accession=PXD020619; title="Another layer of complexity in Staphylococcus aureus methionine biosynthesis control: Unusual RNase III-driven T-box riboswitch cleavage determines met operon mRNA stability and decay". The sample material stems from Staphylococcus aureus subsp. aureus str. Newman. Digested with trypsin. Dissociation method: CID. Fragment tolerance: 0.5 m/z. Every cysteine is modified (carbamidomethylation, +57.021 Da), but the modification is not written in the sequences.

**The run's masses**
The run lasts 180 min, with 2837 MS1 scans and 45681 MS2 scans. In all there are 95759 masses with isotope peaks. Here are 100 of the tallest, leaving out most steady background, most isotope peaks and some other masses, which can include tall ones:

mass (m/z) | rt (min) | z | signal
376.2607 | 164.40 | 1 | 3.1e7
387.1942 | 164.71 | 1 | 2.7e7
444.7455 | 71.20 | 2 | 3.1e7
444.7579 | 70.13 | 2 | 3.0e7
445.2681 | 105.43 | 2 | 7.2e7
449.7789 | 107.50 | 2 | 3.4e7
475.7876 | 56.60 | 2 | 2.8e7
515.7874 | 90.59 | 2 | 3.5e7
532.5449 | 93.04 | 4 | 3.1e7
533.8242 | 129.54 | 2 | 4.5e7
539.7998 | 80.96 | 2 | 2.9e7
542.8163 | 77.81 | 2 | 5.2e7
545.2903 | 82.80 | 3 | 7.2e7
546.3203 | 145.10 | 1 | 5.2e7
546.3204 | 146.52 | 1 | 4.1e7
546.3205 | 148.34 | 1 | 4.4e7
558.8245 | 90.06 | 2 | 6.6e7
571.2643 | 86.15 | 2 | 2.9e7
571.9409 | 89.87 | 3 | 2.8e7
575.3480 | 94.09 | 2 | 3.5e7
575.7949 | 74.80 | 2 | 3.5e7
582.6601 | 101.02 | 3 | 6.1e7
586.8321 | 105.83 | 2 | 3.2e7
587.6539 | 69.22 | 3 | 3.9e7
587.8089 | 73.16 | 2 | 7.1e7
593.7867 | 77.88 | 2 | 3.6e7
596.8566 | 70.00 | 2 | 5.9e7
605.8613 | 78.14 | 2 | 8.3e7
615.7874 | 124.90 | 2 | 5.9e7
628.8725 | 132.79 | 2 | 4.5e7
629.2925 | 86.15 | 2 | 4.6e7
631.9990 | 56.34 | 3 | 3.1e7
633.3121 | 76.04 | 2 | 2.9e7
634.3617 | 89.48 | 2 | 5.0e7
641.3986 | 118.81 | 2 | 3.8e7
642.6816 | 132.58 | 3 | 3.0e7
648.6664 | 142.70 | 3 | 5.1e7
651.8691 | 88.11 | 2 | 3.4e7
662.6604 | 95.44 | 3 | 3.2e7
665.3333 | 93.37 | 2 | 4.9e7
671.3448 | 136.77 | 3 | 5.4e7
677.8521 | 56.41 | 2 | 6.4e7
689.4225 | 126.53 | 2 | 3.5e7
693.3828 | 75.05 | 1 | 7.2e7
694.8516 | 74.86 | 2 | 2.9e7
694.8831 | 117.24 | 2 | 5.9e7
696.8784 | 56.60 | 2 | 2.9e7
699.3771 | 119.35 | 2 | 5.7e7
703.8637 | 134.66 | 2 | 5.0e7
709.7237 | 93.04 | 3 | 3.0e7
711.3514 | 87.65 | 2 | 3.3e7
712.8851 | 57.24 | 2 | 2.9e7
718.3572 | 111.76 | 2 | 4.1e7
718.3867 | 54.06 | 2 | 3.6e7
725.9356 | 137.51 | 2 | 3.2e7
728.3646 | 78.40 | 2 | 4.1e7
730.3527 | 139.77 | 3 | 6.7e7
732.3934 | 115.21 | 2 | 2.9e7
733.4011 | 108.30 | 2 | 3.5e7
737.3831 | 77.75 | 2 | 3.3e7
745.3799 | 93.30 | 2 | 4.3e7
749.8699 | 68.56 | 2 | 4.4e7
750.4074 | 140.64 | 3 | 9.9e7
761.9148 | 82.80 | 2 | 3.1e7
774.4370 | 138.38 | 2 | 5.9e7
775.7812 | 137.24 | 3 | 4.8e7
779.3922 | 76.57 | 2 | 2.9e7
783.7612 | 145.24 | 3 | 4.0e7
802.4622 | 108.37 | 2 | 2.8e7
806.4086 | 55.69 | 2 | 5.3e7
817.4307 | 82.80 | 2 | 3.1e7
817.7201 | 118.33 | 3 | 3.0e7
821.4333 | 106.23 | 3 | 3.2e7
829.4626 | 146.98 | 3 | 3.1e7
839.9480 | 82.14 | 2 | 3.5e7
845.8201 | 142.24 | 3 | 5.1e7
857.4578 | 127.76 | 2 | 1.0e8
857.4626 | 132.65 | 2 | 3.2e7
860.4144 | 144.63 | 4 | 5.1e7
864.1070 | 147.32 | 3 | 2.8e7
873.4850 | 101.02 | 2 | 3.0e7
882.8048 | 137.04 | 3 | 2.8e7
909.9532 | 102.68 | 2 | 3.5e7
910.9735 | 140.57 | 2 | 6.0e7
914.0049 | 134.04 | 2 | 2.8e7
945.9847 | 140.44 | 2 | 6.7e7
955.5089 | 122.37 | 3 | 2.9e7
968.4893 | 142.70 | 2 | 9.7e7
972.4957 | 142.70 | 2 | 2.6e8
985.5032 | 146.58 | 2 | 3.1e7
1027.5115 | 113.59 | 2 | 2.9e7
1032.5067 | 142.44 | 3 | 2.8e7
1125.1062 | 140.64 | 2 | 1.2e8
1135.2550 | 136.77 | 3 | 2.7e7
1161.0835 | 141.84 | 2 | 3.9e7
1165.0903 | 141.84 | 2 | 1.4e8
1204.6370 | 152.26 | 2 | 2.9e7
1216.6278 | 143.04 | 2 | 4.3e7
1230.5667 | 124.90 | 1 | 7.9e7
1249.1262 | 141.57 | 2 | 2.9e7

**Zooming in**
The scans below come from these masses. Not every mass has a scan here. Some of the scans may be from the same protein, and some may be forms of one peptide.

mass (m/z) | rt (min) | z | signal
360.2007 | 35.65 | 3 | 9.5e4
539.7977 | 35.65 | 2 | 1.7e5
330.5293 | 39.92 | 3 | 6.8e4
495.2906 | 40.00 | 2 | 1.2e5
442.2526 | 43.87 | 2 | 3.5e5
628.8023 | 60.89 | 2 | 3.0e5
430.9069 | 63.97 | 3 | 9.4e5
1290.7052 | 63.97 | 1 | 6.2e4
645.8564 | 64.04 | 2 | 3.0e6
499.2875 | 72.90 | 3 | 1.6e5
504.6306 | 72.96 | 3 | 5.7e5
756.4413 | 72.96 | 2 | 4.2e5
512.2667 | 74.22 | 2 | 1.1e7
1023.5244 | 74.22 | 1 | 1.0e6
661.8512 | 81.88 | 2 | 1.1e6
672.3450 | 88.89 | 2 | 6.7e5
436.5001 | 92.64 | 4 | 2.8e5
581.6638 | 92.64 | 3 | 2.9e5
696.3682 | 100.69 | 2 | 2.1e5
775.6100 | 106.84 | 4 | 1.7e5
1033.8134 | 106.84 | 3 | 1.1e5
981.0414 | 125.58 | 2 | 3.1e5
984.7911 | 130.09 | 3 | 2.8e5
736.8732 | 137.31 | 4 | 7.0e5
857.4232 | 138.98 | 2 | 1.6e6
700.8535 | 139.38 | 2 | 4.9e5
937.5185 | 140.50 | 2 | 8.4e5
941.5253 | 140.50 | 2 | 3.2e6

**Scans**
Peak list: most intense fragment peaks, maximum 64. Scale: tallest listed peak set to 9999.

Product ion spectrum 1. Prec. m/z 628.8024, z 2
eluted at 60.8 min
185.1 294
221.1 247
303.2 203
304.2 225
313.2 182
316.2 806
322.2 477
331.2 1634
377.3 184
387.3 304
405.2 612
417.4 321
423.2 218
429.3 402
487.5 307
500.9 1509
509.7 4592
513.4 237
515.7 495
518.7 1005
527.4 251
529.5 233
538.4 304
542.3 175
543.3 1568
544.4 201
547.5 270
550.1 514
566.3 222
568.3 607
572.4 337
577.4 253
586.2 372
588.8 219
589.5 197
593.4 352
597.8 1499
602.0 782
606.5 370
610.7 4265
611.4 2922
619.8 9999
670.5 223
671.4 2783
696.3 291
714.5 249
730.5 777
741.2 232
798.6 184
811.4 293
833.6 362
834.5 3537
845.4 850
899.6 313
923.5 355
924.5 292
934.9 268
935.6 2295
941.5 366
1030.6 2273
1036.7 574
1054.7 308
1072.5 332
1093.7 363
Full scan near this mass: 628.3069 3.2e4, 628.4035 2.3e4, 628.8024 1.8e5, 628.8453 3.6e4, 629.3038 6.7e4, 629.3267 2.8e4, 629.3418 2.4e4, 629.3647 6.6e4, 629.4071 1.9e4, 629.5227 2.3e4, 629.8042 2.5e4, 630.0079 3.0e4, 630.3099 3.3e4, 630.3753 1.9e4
Ion assignments: 185.1 = y1, 221.1 = b2, 304.2 = b3-H2O, 316.2 = y2, 322.2 = b3, 405.2 = b4-H2O, 423.2 = b4, 429.3 = y3, 509.7 = y8-H2O^2, 518.7 = y8^2, 543.3 = y4, 544.4 = y4 M+1, 568.3 = b5-H2O, 586.2 = b5, 619.8 = precursor-H2O^2, 671.4 = y5, 696.3 = b6-H2O, 714.5 = b6, 811.4 = b7-NH3, 834.5 = y6, 923.5 = b8-H2O, 935.6 = y7, 941.5 = b8, 1036.7 = y8, 1072.5 = b9, 1093.7 = y9
Candidate: YGTTYQNIMR(+10.01)
How sure: firm

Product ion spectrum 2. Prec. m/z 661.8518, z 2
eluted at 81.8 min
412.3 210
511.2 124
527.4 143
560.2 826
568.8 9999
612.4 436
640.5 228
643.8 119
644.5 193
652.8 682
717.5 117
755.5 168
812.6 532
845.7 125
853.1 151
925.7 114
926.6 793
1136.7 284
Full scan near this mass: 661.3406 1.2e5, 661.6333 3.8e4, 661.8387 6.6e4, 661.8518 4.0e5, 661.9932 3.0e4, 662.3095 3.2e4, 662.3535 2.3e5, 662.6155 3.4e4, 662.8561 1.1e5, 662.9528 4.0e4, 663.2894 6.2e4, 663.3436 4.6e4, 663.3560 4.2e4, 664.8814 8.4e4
Ion assignments: 412.3 = y4, 527.4 = y5, 560.2 = y11-H2O^2, 568.8 = y11^2, 612.4 = y12^2, 640.5 = y6, 652.8 = precursor-H2O^2, 812.6 = y8, 926.6 = y9, 1136.7 = y11
Candidate: VSPINGDLDGLGR(+10.01)
How sure: firm

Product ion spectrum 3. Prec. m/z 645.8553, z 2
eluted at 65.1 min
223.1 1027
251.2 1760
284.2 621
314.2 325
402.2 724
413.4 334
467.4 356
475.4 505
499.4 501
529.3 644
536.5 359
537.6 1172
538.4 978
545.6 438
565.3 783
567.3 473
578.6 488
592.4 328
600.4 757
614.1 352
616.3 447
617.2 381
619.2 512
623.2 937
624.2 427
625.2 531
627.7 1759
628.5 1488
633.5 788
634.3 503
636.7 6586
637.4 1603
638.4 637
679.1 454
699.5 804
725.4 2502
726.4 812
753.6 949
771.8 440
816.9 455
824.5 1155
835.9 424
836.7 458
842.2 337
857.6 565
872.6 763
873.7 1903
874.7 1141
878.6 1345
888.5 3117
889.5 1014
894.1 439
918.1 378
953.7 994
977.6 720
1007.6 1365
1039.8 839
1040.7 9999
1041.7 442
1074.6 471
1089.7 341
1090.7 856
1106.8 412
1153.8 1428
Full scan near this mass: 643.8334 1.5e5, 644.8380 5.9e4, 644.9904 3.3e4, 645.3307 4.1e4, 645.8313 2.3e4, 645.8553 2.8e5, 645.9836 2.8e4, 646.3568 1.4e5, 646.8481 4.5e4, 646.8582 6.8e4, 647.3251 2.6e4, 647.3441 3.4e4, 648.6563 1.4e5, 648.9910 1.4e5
Ion assignments: 223.1 = a2, 251.2 = b2, 284.2 = y2, 413.4 = y3, 467.4 = b4, 538.4 = b5, 633.5 = b6-H2O, 636.7 = precursor-H2O^2, 753.6 = y6, 824.5 = y7, 878.6 = b8, 953.7 = y8, 1007.6 = b9, 1040.7 = y9, 1041.7 = y9 M+1, 1089.7 = b10-NH3, 1106.8 = b10, 1153.8 = y10
Candidate: HISEALNLEVR(+10.01)
How sure: firm

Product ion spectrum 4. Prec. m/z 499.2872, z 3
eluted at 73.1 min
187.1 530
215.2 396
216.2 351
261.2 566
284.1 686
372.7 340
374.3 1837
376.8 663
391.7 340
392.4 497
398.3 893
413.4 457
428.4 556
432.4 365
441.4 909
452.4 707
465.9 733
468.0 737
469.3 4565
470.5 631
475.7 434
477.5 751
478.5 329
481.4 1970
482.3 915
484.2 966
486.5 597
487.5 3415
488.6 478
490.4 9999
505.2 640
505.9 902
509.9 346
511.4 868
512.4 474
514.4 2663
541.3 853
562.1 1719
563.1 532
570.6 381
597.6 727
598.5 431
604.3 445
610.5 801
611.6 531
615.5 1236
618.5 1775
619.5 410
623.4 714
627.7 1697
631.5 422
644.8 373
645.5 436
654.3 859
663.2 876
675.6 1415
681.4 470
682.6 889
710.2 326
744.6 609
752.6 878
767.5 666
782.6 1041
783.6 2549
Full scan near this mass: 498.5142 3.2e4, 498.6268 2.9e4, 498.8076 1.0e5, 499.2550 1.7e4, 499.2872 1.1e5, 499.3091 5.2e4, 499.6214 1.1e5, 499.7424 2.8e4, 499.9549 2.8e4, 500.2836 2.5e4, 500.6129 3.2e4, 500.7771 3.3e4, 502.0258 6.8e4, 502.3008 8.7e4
Ion assignments: 261.2 = y2, 374.3 = y3, 441.4 = b8^2 or a4, 452.4 = b4-NH3, 465.9 = y8^2, 469.3 = b4, 487.5 = y4, 488.6 = y4 M+1, 514.4 = y9^2, 562.1 = b10^2 or y10-H2O^2, 615.5 = y5, 618.5 = b11^2, 623.4 = b6, 675.6 = b12^2 or y12-H2O^2, 744.6 = y6, 752.6 = b7
Candidate: KLNIPGEEQLINK
How sure: firm

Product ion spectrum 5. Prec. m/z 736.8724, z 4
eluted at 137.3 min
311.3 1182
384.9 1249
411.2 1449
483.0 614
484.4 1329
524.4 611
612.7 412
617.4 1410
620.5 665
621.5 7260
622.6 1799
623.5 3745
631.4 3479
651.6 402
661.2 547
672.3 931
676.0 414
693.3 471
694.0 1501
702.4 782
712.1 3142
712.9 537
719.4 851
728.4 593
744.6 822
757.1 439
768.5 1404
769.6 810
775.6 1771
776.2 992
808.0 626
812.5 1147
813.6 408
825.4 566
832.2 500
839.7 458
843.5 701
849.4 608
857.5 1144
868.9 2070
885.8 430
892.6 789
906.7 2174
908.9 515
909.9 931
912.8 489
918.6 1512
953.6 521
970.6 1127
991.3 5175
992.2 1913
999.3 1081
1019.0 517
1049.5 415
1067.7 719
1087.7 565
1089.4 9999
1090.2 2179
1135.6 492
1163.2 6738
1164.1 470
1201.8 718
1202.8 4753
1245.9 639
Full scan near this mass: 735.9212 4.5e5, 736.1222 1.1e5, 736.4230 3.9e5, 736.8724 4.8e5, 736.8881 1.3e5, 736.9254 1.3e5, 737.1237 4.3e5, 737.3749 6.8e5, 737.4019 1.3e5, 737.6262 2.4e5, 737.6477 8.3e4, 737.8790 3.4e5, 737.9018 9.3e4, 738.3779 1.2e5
Ion assignments: 311.3 = y5^2, 384.9 = y6^2, 411.2 = y3, 483.0 = y8^2, 524.4 = y4, 621.5 = y5, 622.6 = y5 M+1, 712.1 = y17^3, 768.5 = y6, 769.6 = y6 M+1, 775.6 = b13-H2O^2 or b19^3, 812.5 = b7, 813.6 = b7 M+1, 909.9 = b15^2, 991.3 = b16^2, 1089.4 = b18^2
Candidate: GIEHDFIPGYYQFHIYPVFPIPER(+10.01)
How sure: good

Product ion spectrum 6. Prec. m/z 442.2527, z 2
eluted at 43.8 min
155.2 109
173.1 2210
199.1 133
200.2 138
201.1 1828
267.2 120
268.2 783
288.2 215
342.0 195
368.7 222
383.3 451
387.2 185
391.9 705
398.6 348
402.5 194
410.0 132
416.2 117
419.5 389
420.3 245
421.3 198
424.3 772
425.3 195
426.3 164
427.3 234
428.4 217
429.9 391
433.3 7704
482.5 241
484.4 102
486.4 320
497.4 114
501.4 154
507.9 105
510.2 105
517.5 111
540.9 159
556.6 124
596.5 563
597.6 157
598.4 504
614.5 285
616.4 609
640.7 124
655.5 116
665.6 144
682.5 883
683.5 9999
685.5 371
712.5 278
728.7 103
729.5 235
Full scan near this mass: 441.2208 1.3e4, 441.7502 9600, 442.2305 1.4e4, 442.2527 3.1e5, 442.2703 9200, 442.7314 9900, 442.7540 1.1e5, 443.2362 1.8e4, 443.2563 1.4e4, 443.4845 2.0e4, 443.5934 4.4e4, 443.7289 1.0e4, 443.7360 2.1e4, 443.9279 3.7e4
Ion assignments: 173.1 = a2, 201.1 = b2, 268.2 = y2, 288.2 = b3, 383.3 = y3, 433.3 = precursor-H2O^2, 482.5 = y4, 596.5 = y5, 597.6 = y5 M+1, 598.4 = b6-H2O, 616.4 = b6, 683.5 = y6, 712.5 = b7-NH3, 729.5 = b7
Candidate: SLSNVDIK(+8.01)
How sure: firm

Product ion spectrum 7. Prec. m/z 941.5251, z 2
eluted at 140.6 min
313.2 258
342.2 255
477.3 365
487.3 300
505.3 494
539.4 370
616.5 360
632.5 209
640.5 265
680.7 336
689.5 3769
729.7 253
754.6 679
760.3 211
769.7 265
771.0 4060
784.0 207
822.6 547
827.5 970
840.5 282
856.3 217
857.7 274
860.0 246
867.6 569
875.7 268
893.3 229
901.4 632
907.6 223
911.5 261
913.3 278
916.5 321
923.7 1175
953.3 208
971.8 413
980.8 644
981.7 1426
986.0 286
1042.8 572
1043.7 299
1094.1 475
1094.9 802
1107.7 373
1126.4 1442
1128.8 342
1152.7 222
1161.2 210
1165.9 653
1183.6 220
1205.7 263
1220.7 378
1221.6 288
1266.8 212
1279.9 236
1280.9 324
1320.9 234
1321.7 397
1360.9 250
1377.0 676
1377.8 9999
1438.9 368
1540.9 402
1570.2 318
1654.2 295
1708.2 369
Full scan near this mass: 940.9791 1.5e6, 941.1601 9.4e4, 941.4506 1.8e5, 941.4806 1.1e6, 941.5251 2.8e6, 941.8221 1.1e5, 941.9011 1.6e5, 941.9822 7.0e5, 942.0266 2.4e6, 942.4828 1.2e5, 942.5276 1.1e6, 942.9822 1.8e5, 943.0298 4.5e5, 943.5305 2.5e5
Ion assignments: 313.2 = y3, 342.2 = b3, 477.3 = a4, 487.3 = b4-H2O, 505.3 = b4, 539.4 = y5, 689.5 = y13^2 or a6, 754.6 = y7, 760.3 = a7, 771.0 = y14^2, 827.5 = y15^2, 867.6 = y8, 901.4 = b8, 981.7 = y9, 1094.9 = y10, 1128.8 = b10, 1165.9 = y11, 1280.9 = y12, 1360.9 = y13-NH3, 1377.8 = y13, 1438.9 = b13-H2O, 1540.9 = y14, 1654.2 = y15
Candidate: EVLYPDALNLSQLLSAK(+8.01)
How sure: firm

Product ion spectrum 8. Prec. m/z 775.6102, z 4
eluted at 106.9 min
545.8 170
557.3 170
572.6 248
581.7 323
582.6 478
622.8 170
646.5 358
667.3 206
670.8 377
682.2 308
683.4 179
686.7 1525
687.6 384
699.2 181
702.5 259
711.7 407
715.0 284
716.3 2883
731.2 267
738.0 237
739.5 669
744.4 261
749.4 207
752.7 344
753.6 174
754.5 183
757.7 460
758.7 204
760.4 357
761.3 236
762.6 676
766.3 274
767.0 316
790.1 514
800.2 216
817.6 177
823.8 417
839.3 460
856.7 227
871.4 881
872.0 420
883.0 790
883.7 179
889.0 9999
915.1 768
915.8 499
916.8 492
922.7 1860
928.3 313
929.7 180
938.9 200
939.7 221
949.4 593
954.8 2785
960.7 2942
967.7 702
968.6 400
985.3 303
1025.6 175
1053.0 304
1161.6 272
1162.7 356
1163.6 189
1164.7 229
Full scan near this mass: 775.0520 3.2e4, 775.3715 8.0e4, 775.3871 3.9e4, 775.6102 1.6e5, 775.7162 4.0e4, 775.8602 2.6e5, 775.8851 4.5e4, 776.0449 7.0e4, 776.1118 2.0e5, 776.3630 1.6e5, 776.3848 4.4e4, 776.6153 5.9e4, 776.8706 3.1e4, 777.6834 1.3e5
Ion assignments: 871.4 = y13^2, 889.0 = y21^3, 922.7 = y22^3, 954.8 = y23-H2O^3 or y23-NH3^3, 960.7 = y23^3
Candidate: GYNTPVFSHQNLYTWGQCTYHVFNR(+10.01)
How sure: firm

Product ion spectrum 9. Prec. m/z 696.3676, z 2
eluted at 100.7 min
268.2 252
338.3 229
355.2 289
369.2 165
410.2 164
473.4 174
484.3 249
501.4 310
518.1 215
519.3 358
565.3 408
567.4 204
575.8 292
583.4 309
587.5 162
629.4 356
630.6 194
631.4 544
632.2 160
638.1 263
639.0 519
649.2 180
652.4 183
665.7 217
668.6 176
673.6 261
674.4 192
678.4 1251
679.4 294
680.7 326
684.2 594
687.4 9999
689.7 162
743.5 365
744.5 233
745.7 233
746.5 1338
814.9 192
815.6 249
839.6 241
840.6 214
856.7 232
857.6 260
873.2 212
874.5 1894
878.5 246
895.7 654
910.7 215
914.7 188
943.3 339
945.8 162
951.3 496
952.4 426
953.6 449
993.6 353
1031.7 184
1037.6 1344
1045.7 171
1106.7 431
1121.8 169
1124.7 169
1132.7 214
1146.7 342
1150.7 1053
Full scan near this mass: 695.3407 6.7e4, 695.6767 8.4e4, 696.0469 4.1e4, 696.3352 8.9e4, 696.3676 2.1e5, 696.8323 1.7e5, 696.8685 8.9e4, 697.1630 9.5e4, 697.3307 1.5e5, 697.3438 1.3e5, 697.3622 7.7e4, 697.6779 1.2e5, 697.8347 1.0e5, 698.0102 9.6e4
Ion assignments: 268.2 = y2, 338.3 = b3-NH3, 355.2 = b3, 484.3 = y4, 501.4 = b4-NH3, 629.4 = b5-NH3, 630.6 = b5-NH3 M+1, 631.4 = y5, 632.2 = y5 M+1, 687.4 = precursor-H2O^2, 743.5 = b6-H2O, 746.5 = y6, 874.5 = y7, 1037.6 = y8, 1106.7 = b9-H2O, 1132.7 = y9-H2O, 1150.7 = y9
Candidate: QLLYQDFSEIK(+8.01)
How sure: firm

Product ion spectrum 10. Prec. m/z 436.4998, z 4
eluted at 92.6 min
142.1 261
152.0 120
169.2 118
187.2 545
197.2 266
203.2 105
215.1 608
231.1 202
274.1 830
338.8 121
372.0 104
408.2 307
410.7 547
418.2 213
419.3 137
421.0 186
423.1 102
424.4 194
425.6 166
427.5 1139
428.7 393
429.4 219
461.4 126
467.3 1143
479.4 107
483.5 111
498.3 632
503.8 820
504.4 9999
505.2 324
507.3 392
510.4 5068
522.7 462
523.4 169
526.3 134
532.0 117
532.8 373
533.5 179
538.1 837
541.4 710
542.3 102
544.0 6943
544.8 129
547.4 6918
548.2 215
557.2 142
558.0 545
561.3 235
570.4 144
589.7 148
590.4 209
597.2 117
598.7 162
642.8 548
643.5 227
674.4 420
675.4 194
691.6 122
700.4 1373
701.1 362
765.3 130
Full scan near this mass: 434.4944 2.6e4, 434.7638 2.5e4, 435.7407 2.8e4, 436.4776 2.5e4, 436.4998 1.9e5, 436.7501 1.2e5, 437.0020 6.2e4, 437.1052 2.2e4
Ion assignments: 187.2 = a2, 197.2 = b2-H2O, 215.1 = b2, 274.1 = y4^2, 467.3 = y12^3, 504.4 = y13-H2O^3, 507.3 = y8^2, 510.4 = y13^3, 538.1 = y14-H2O^3, 541.4 = b10^2, 544.0 = y14^3, 547.4 = y4, 548.2 = y4 M+1, 558.0 = y9^2, 642.8 = y11^2, 700.4 = y12^2
Candidate: LTEDGLTHTLDIIK(+8.01)R(+10.01)
How sure: firm

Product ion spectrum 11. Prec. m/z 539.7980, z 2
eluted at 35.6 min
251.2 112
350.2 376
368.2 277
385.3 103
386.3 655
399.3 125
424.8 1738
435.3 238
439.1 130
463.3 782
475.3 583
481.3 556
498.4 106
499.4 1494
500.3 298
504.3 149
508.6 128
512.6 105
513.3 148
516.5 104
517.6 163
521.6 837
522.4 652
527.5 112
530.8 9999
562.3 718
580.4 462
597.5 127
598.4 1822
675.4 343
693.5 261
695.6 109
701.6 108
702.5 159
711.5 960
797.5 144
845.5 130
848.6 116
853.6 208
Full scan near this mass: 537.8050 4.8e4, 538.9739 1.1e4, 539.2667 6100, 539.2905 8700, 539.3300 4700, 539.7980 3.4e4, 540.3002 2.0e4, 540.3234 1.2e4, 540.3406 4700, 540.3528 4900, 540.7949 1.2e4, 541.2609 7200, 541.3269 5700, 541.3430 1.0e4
Ion assignments: 350.2 = b3-H2O, 386.3 = y3, 424.8 = y7^2, 463.3 = b4-H2O, 475.3 = y8^2, 481.3 = b4, 499.4 = y4, 500.3 = y4 M+1, 530.8 = precursor-H2O^2, 562.3 = b5-H2O, 598.4 = y5, 675.4 = b6-H2O, 711.5 = y6
Candidate: ETHLVISNR(+10.01)
How sure: firm

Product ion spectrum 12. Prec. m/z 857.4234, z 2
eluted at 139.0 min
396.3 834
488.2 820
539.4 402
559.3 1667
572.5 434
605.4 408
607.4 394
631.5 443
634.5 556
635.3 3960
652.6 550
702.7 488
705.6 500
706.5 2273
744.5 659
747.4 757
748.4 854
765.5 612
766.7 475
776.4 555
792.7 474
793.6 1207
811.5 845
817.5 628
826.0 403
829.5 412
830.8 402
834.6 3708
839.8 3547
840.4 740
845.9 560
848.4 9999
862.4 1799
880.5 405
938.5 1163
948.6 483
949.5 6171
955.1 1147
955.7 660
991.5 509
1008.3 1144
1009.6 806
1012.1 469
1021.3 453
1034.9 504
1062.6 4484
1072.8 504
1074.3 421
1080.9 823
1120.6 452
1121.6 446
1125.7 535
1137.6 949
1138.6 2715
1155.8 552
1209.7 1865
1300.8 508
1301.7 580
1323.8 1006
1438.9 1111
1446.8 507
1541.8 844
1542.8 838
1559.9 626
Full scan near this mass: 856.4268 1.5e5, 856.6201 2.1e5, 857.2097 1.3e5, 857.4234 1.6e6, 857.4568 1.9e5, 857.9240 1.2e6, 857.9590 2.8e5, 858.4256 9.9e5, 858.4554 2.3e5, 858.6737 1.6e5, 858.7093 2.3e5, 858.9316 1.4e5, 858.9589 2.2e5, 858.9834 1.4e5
Ion assignments: 396.3 = y3, 488.2 = b4-NH3, 559.3 = y4, 605.4 = y9^2, 634.5 = b5-H2O, 635.3 = b5-NH3, 706.5 = y5, 747.4 = b6-H2O, 748.4 = b6-NH3, 765.5 = b6, 793.6 = y12^2, 817.5 = y6-NH3, 834.6 = y6, 848.4 = precursor-H2O^2, 862.4 = b7-H2O, 880.5 = b7, 949.5 = y7, 991.5 = b8-NH3, 1008.3 = b8, 1062.6 = y8, 1137.6 = b9-H2O, 1138.6 = b9-NH3, 1155.8 = b9, 1209.7 = y9, 1300.8 = b10-H2O, 1301.7 = b10-NH3, 1323.8 = y10, 1438.9 = y11, 1446.8 = b11, 1541.8 = b12-H2O, 1559.9 = b12
Candidate: QFDNFLDQFYQIK(+8.01)
How sure: firm

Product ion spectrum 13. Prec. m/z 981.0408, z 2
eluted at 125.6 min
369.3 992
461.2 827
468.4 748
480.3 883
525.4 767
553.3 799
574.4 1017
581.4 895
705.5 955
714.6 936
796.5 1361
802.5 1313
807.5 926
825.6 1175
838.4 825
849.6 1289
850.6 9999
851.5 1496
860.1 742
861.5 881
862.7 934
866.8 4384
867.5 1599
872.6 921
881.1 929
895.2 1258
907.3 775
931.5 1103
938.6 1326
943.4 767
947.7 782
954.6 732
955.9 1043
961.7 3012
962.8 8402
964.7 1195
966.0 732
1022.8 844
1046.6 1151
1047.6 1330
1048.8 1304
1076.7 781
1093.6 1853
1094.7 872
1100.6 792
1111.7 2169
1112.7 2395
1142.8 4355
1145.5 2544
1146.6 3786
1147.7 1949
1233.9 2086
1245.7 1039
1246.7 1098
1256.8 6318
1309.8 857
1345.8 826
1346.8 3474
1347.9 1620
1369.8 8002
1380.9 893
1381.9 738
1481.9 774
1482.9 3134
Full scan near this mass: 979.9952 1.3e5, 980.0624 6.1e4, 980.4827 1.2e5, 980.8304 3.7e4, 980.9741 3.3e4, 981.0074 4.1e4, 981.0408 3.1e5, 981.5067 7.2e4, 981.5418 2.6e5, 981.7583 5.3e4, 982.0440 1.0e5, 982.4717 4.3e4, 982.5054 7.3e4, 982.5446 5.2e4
Ion assignments: 369.3 = y3, 468.4 = y4, 574.4 = b5-H2O, 581.4 = y5, 705.5 = b6, 802.5 = b7-NH3, 850.6 = y8, 851.5 = y8 M+1, 954.6 = a8, 964.7 = b8-H2O, 1093.6 = b9-H2O, 1111.7 = b9, 1142.8 = y10, 1256.8 = y11, 1369.8 = y12, 1380.9 = b12, 1381.9 = b12 M+1, 1482.9 = y13
Candidate: YITTILNYEPGDIVTIK(+8.01)
How sure: firm

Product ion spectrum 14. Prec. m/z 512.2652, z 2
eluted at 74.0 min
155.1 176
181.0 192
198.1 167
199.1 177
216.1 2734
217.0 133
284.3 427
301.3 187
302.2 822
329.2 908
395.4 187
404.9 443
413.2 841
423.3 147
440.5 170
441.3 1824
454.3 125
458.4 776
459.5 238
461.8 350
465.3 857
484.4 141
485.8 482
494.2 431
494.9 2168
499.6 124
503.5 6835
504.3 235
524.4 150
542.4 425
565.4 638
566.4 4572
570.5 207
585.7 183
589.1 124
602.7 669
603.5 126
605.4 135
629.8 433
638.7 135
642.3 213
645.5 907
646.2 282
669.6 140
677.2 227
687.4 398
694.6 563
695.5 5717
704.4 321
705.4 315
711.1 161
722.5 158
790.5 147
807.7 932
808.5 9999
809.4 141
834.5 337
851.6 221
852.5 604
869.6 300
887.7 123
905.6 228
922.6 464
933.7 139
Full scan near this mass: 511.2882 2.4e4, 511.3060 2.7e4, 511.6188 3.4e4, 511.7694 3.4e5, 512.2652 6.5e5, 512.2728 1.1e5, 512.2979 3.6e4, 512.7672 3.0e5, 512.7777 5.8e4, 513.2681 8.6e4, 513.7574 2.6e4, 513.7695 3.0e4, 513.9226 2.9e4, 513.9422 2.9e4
Ion assignments: 216.1 = b2, 284.3 = y2-H2O, 302.2 = y2, 329.2 = b3, 404.9 = y6^2, 441.3 = b4-NH3, 458.4 = b4, 459.5 = b4 M+1, 461.8 = y7^2, 465.3 = y3, 503.5 = precursor-H2O^2, 542.4 = b5-NH3, 566.4 = y4, 695.5 = y5, 704.4 = b6-H2O, 808.5 = y6, 809.4 = y6 M+1, 852.5 = b7-NH3, 869.6 = b7, 905.6 = y7-NH3, 922.6 = y7
Candidate: TNLETYFK(+8.01)
How sure: firm

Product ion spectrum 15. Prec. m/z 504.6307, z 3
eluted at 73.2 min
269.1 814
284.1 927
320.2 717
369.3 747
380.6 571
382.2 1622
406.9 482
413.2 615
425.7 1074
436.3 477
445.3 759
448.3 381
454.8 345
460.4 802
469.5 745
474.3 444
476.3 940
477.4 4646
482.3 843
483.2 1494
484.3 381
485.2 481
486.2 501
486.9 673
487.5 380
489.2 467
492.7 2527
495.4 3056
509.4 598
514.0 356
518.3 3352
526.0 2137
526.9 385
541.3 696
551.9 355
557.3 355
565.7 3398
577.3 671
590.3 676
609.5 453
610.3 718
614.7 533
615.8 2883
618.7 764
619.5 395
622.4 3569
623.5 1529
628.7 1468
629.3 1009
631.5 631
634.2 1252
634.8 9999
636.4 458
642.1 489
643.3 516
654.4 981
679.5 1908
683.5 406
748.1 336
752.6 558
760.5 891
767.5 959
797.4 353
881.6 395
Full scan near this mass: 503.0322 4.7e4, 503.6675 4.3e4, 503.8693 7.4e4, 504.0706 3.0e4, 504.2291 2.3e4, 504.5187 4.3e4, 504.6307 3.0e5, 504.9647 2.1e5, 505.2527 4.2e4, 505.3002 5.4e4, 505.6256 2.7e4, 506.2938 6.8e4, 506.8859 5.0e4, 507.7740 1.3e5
Ion assignments: 269.1 = y2, 382.2 = y3, 445.3 = b8^2, 460.4 = b4-NH3, 477.4 = b4, 495.4 = y4, 518.3 = y9^2, 565.7 = b10^2, 622.4 = b11^2, 623.5 = y5, 631.5 = b6, 679.5 = b12^2 or y12-H2O^2, 752.6 = y6, 760.5 = b7, 881.6 = y7
Candidate: K(+8.01)LNIPGEEQLINK(+8.01)
How sure: firm

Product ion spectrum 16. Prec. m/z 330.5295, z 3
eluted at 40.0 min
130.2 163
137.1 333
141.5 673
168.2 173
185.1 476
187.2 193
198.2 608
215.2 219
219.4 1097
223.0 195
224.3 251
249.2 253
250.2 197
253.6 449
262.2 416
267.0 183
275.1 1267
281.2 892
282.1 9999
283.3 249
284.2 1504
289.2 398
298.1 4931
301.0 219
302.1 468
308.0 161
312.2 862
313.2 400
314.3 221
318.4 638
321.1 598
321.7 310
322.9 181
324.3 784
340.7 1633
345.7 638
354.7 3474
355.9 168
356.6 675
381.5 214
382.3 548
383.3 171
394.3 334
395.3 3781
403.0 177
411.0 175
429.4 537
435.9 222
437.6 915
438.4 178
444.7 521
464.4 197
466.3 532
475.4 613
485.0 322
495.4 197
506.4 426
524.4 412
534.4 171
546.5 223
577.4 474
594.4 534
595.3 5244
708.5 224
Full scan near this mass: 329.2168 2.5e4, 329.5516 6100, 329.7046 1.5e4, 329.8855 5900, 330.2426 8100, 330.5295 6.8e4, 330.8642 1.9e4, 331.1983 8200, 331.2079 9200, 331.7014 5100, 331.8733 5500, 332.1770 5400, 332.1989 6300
Ion assignments: 185.1 = y1, 282.1 = y2, 298.1 = b5^2, 354.7 = b6^2, 395.3 = y3, 466.3 = b4, 524.4 = y4, 595.3 = b5, 708.5 = b6
Candidate: TK(+8.01)DIEIPR(+10.01)
How sure: firm

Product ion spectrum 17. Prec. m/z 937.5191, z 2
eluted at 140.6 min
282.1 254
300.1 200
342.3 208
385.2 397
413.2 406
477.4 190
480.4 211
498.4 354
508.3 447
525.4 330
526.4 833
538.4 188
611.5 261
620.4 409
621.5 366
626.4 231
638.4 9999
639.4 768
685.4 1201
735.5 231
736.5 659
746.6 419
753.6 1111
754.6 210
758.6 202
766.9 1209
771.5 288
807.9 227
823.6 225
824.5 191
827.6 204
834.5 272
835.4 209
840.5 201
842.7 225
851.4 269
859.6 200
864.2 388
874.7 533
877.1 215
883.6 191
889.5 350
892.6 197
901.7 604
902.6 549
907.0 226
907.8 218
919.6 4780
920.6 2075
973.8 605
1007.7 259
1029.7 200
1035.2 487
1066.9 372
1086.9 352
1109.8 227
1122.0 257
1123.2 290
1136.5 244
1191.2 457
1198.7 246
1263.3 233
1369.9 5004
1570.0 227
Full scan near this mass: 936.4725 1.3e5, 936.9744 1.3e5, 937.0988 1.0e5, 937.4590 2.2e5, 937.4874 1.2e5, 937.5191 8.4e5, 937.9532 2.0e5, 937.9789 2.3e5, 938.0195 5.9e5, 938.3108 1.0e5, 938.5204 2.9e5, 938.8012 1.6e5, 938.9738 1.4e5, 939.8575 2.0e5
Relative to scan 7, this peptide measures about 8.01 Da lighter. The peaks in common include scan 7's b3 and b8. Shifted by that mass: that scan's y7 to 746.6, y8 to 859.6, y9 to 973.8, y10 to 1086.9, y13 to 1369.9.
Ion assignments: 342.3 = b3, 477.4 = a4, 685.4 = y13^2, 746.6 = y7, 766.9 = y14^2, 823.6 = y15^2, 842.7 = y8-NH3, 859.6 = y8, 883.6 = b8-H2O, 901.7 = b8, 973.8 = y9, 1086.9 = y10, 1198.7 = b11-NH3, 1369.9 = y13, 1570.0 = b14
Candidate: EVLYPDALNLSQLLSAK
How sure: firm

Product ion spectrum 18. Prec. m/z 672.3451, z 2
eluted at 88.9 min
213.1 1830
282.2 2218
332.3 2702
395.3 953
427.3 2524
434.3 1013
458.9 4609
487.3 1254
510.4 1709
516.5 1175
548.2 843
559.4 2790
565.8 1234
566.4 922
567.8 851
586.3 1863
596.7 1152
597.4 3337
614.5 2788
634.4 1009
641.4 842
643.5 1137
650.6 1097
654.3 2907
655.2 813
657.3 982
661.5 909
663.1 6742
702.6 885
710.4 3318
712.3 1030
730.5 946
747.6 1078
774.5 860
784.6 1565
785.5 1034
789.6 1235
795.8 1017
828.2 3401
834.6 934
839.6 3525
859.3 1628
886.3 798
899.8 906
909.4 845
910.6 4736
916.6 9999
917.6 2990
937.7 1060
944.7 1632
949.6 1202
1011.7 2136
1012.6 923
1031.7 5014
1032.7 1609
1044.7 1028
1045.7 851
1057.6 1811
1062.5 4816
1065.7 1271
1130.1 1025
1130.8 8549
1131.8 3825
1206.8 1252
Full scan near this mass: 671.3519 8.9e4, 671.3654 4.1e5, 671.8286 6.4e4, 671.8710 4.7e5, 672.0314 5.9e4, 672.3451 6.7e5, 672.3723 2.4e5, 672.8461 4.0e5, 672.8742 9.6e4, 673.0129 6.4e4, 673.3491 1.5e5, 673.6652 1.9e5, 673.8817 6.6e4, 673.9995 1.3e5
Ion assignments: 282.2 = y2, 395.3 = y3, 434.3 = b4, 487.3 = b5-H2O, 510.4 = y4, 586.3 = y10^2, 597.4 = y5, 634.4 = b6, 663.1 = precursor-H2O^2, 710.4 = y6, 730.5 = b7-NH3, 747.6 = b7, 834.6 = b8, 839.6 = y7, 910.6 = y8, 949.6 = b9, 1057.6 = y9, 1062.5 = b10
Candidate: TANFAELSDIPR(+10.01)
How sure: firm

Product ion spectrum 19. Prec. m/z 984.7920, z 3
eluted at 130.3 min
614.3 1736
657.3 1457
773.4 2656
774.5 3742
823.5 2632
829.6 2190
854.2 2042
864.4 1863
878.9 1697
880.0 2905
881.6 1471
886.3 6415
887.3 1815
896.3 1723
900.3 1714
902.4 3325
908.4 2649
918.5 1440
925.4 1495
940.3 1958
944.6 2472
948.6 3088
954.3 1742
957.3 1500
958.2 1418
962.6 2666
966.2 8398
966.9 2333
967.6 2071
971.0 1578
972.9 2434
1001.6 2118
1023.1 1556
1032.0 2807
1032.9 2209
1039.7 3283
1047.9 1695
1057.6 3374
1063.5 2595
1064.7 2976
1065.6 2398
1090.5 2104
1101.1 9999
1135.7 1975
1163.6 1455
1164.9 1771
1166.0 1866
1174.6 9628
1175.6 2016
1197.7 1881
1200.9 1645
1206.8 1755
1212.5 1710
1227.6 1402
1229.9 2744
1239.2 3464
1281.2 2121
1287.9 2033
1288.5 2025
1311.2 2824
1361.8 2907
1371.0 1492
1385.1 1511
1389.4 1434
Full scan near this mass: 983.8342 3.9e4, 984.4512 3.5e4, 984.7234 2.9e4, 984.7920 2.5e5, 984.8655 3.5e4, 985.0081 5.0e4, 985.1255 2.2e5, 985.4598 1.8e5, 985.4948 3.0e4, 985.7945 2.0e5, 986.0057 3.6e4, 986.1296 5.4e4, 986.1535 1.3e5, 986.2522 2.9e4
Ion assignments: 773.4 = y7 or b15^2, 829.6 = y14^2, 886.3 = y8, 887.3 = y8 M+1, 908.4 = b9-H2O or y25^3, 957.3 = y17^2, 1001.6 = y9, 1057.6 = y19^2, 1090.5 = b20^2, 1101.1 = y20^2, 1174.6 = y21^2, 1239.2 = y22^2, 1311.2 = y24^2, 1361.8 = y25^2
Candidate: ETTGSEFSSNLAAHIDQYDIDAMTGIR(+10.01)
How sure: firm

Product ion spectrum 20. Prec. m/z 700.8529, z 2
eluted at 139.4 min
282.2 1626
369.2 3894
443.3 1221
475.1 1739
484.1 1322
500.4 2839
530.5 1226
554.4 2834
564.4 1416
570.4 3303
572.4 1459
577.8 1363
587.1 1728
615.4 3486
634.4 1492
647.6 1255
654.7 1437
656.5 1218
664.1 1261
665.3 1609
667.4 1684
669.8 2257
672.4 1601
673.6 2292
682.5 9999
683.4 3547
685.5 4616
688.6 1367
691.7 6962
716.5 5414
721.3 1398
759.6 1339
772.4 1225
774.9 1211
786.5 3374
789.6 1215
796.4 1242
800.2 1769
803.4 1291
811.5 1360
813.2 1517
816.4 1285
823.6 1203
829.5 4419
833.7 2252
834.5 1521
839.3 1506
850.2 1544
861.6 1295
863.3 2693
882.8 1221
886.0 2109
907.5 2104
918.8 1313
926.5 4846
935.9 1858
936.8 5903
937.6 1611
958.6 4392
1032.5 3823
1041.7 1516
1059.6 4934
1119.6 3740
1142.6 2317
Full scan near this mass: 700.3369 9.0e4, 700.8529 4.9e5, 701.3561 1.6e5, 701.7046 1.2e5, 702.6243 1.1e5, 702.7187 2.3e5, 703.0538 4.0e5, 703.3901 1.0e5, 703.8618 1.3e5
Ion assignments: 282.2 = y2, 369.2 = y3, 443.3 = b4, 500.4 = y4, 530.5 = y9^2, 554.4 = b5-H2O, 572.4 = b5, 615.4 = y5, 667.4 = b6-H2O, 685.5 = b6, 691.7 = precursor-H2O^2, 716.5 = y6, 786.5 = b7, 811.5 = y7-H2O, 829.5 = y7, 958.6 = y8, 1032.5 = b9, 1059.6 = y9, 1119.6 = b10
Candidate: DLLTEITDMSPR(+10.01)
How sure: firm

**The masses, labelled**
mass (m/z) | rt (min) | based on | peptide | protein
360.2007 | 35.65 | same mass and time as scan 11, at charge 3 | ETHLVISNR(+10.01) | Thioredoxin (W8UWE2)
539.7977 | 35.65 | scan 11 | ETHLVISNR(+10.01) | Thioredoxin (W8UWE2)
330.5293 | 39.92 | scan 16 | TK(+8.01)DIEIPR(+10.01) | rimP
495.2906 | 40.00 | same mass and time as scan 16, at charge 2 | TK(+8.01)DIEIPR(+10.01) | rimP
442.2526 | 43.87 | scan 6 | SLSNVDIK(+8.01) | ahpF
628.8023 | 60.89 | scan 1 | YGTTYQNIMR(+10.01) | sle1
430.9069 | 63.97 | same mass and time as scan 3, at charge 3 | HISEALNLEVR(+10.01) | Thioredoxin (W8UWE2)
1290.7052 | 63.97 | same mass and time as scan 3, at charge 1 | HISEALNLEVR(+10.01) | Thioredoxin (W8UWE2)
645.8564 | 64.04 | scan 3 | HISEALNLEVR(+10.01) | Thioredoxin (W8UWE2)
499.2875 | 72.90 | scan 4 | KLNIPGEEQLINK | ahpF
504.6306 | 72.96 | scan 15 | K(+8.01)LNIPGEEQLINK(+8.01) | ahpF
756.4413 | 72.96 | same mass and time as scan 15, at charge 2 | K(+8.01)LNIPGEEQLINK(+8.01) | ahpF
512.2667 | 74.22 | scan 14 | TNLETYFK(+8.01) | Thioredoxin (W8UWE2)
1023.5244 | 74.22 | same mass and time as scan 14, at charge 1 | TNLETYFK(+8.01) | Thioredoxin (W8UWE2)
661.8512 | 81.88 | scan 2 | VSPINGDLDGLGR(+10.01) | Uncharacterized protein (A0A0H3KAH3)
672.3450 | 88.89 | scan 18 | TANFAELSDIPR(+10.01) | Uncharacterized protein (A0A0H3KER0)
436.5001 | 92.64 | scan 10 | LTEDGLTHTLDIIK(+8.01)R(+10.01) | feoA
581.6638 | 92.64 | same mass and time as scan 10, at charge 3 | LTEDGLTHTLDIIK(+8.01)R(+10.01) | feoA
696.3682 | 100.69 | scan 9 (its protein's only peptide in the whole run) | QLLYQDFSEIK(+8.01) | recJ (rests on one peptide)
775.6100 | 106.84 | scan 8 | GYNTPVFSHQNLYTWGQCTYHVFNR(+10.01) | sle1
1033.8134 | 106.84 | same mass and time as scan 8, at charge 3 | GYNTPVFSHQNLYTWGQCTYHVFNR(+10.01) | sle1
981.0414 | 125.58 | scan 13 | YITTILNYEPGDIVTIK(+8.01) | feoA
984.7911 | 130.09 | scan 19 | ETTGSEFSSNLAAHIDQYDIDAMTGIR(+10.01) | ahpF
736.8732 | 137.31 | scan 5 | GIEHDFIPGYYQFHIYPVFPIPER(+10.01) | Uncharacterized protein (A0A0H3KAH3)
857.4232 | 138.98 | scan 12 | QFDNFLDQFYQIK(+8.01) | Uncharacterized protein (A0A0H3KER0)
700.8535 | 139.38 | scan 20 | DLLTEITDMSPR(+10.01) | a variant or close relative of ahpF
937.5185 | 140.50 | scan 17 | EVLYPDALNLSQLLSAK | Uncharacterized protein (A0A0H3KAH3)
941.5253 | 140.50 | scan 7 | EVLYPDALNLSQLLSAK(+8.01) | Uncharacterized protein (A0A0H3KAH3)

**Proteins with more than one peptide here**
- Scans 1 and 8: 2 peptides of N-acetylmuramoyl-L-alanine amidase sle1 (sle1, P0C1U7). These scans cover residues 108-117 and 218-242 of its 334 residues.
- Scans 2, 5, 7 and 17: 3 peptides of Uncharacterized protein (NWMN_2434, A0A0H3KAH3). These scans cover residues 249-261 and 270-310 of its 322 residues.
- Scans 3, 11 and 14: 3 peptides of Thioredoxin (ACR79_12645, W8UWE2). These scans cover residues 2-9, 75-85 and 157-165 of its 187 residues.
- Scans 4, 6, 15, 19 and 20: 4 peptides of Alkyl hydroperoxide reductase subunit F (ahpF, P66012) or of its close relatives.
- Scans 10 and 13: 2 peptides of Manganese transport regulator (feoA, A0A0H3K6K5). These scans cover residues 62-76 and 140-156 of its 214 residues.
- Scans 12 and 18: 2 peptides of Uncharacterized protein (NWMN_2250, A0A0H3KER0). These scans cover residues 94-118 of its 139 residues.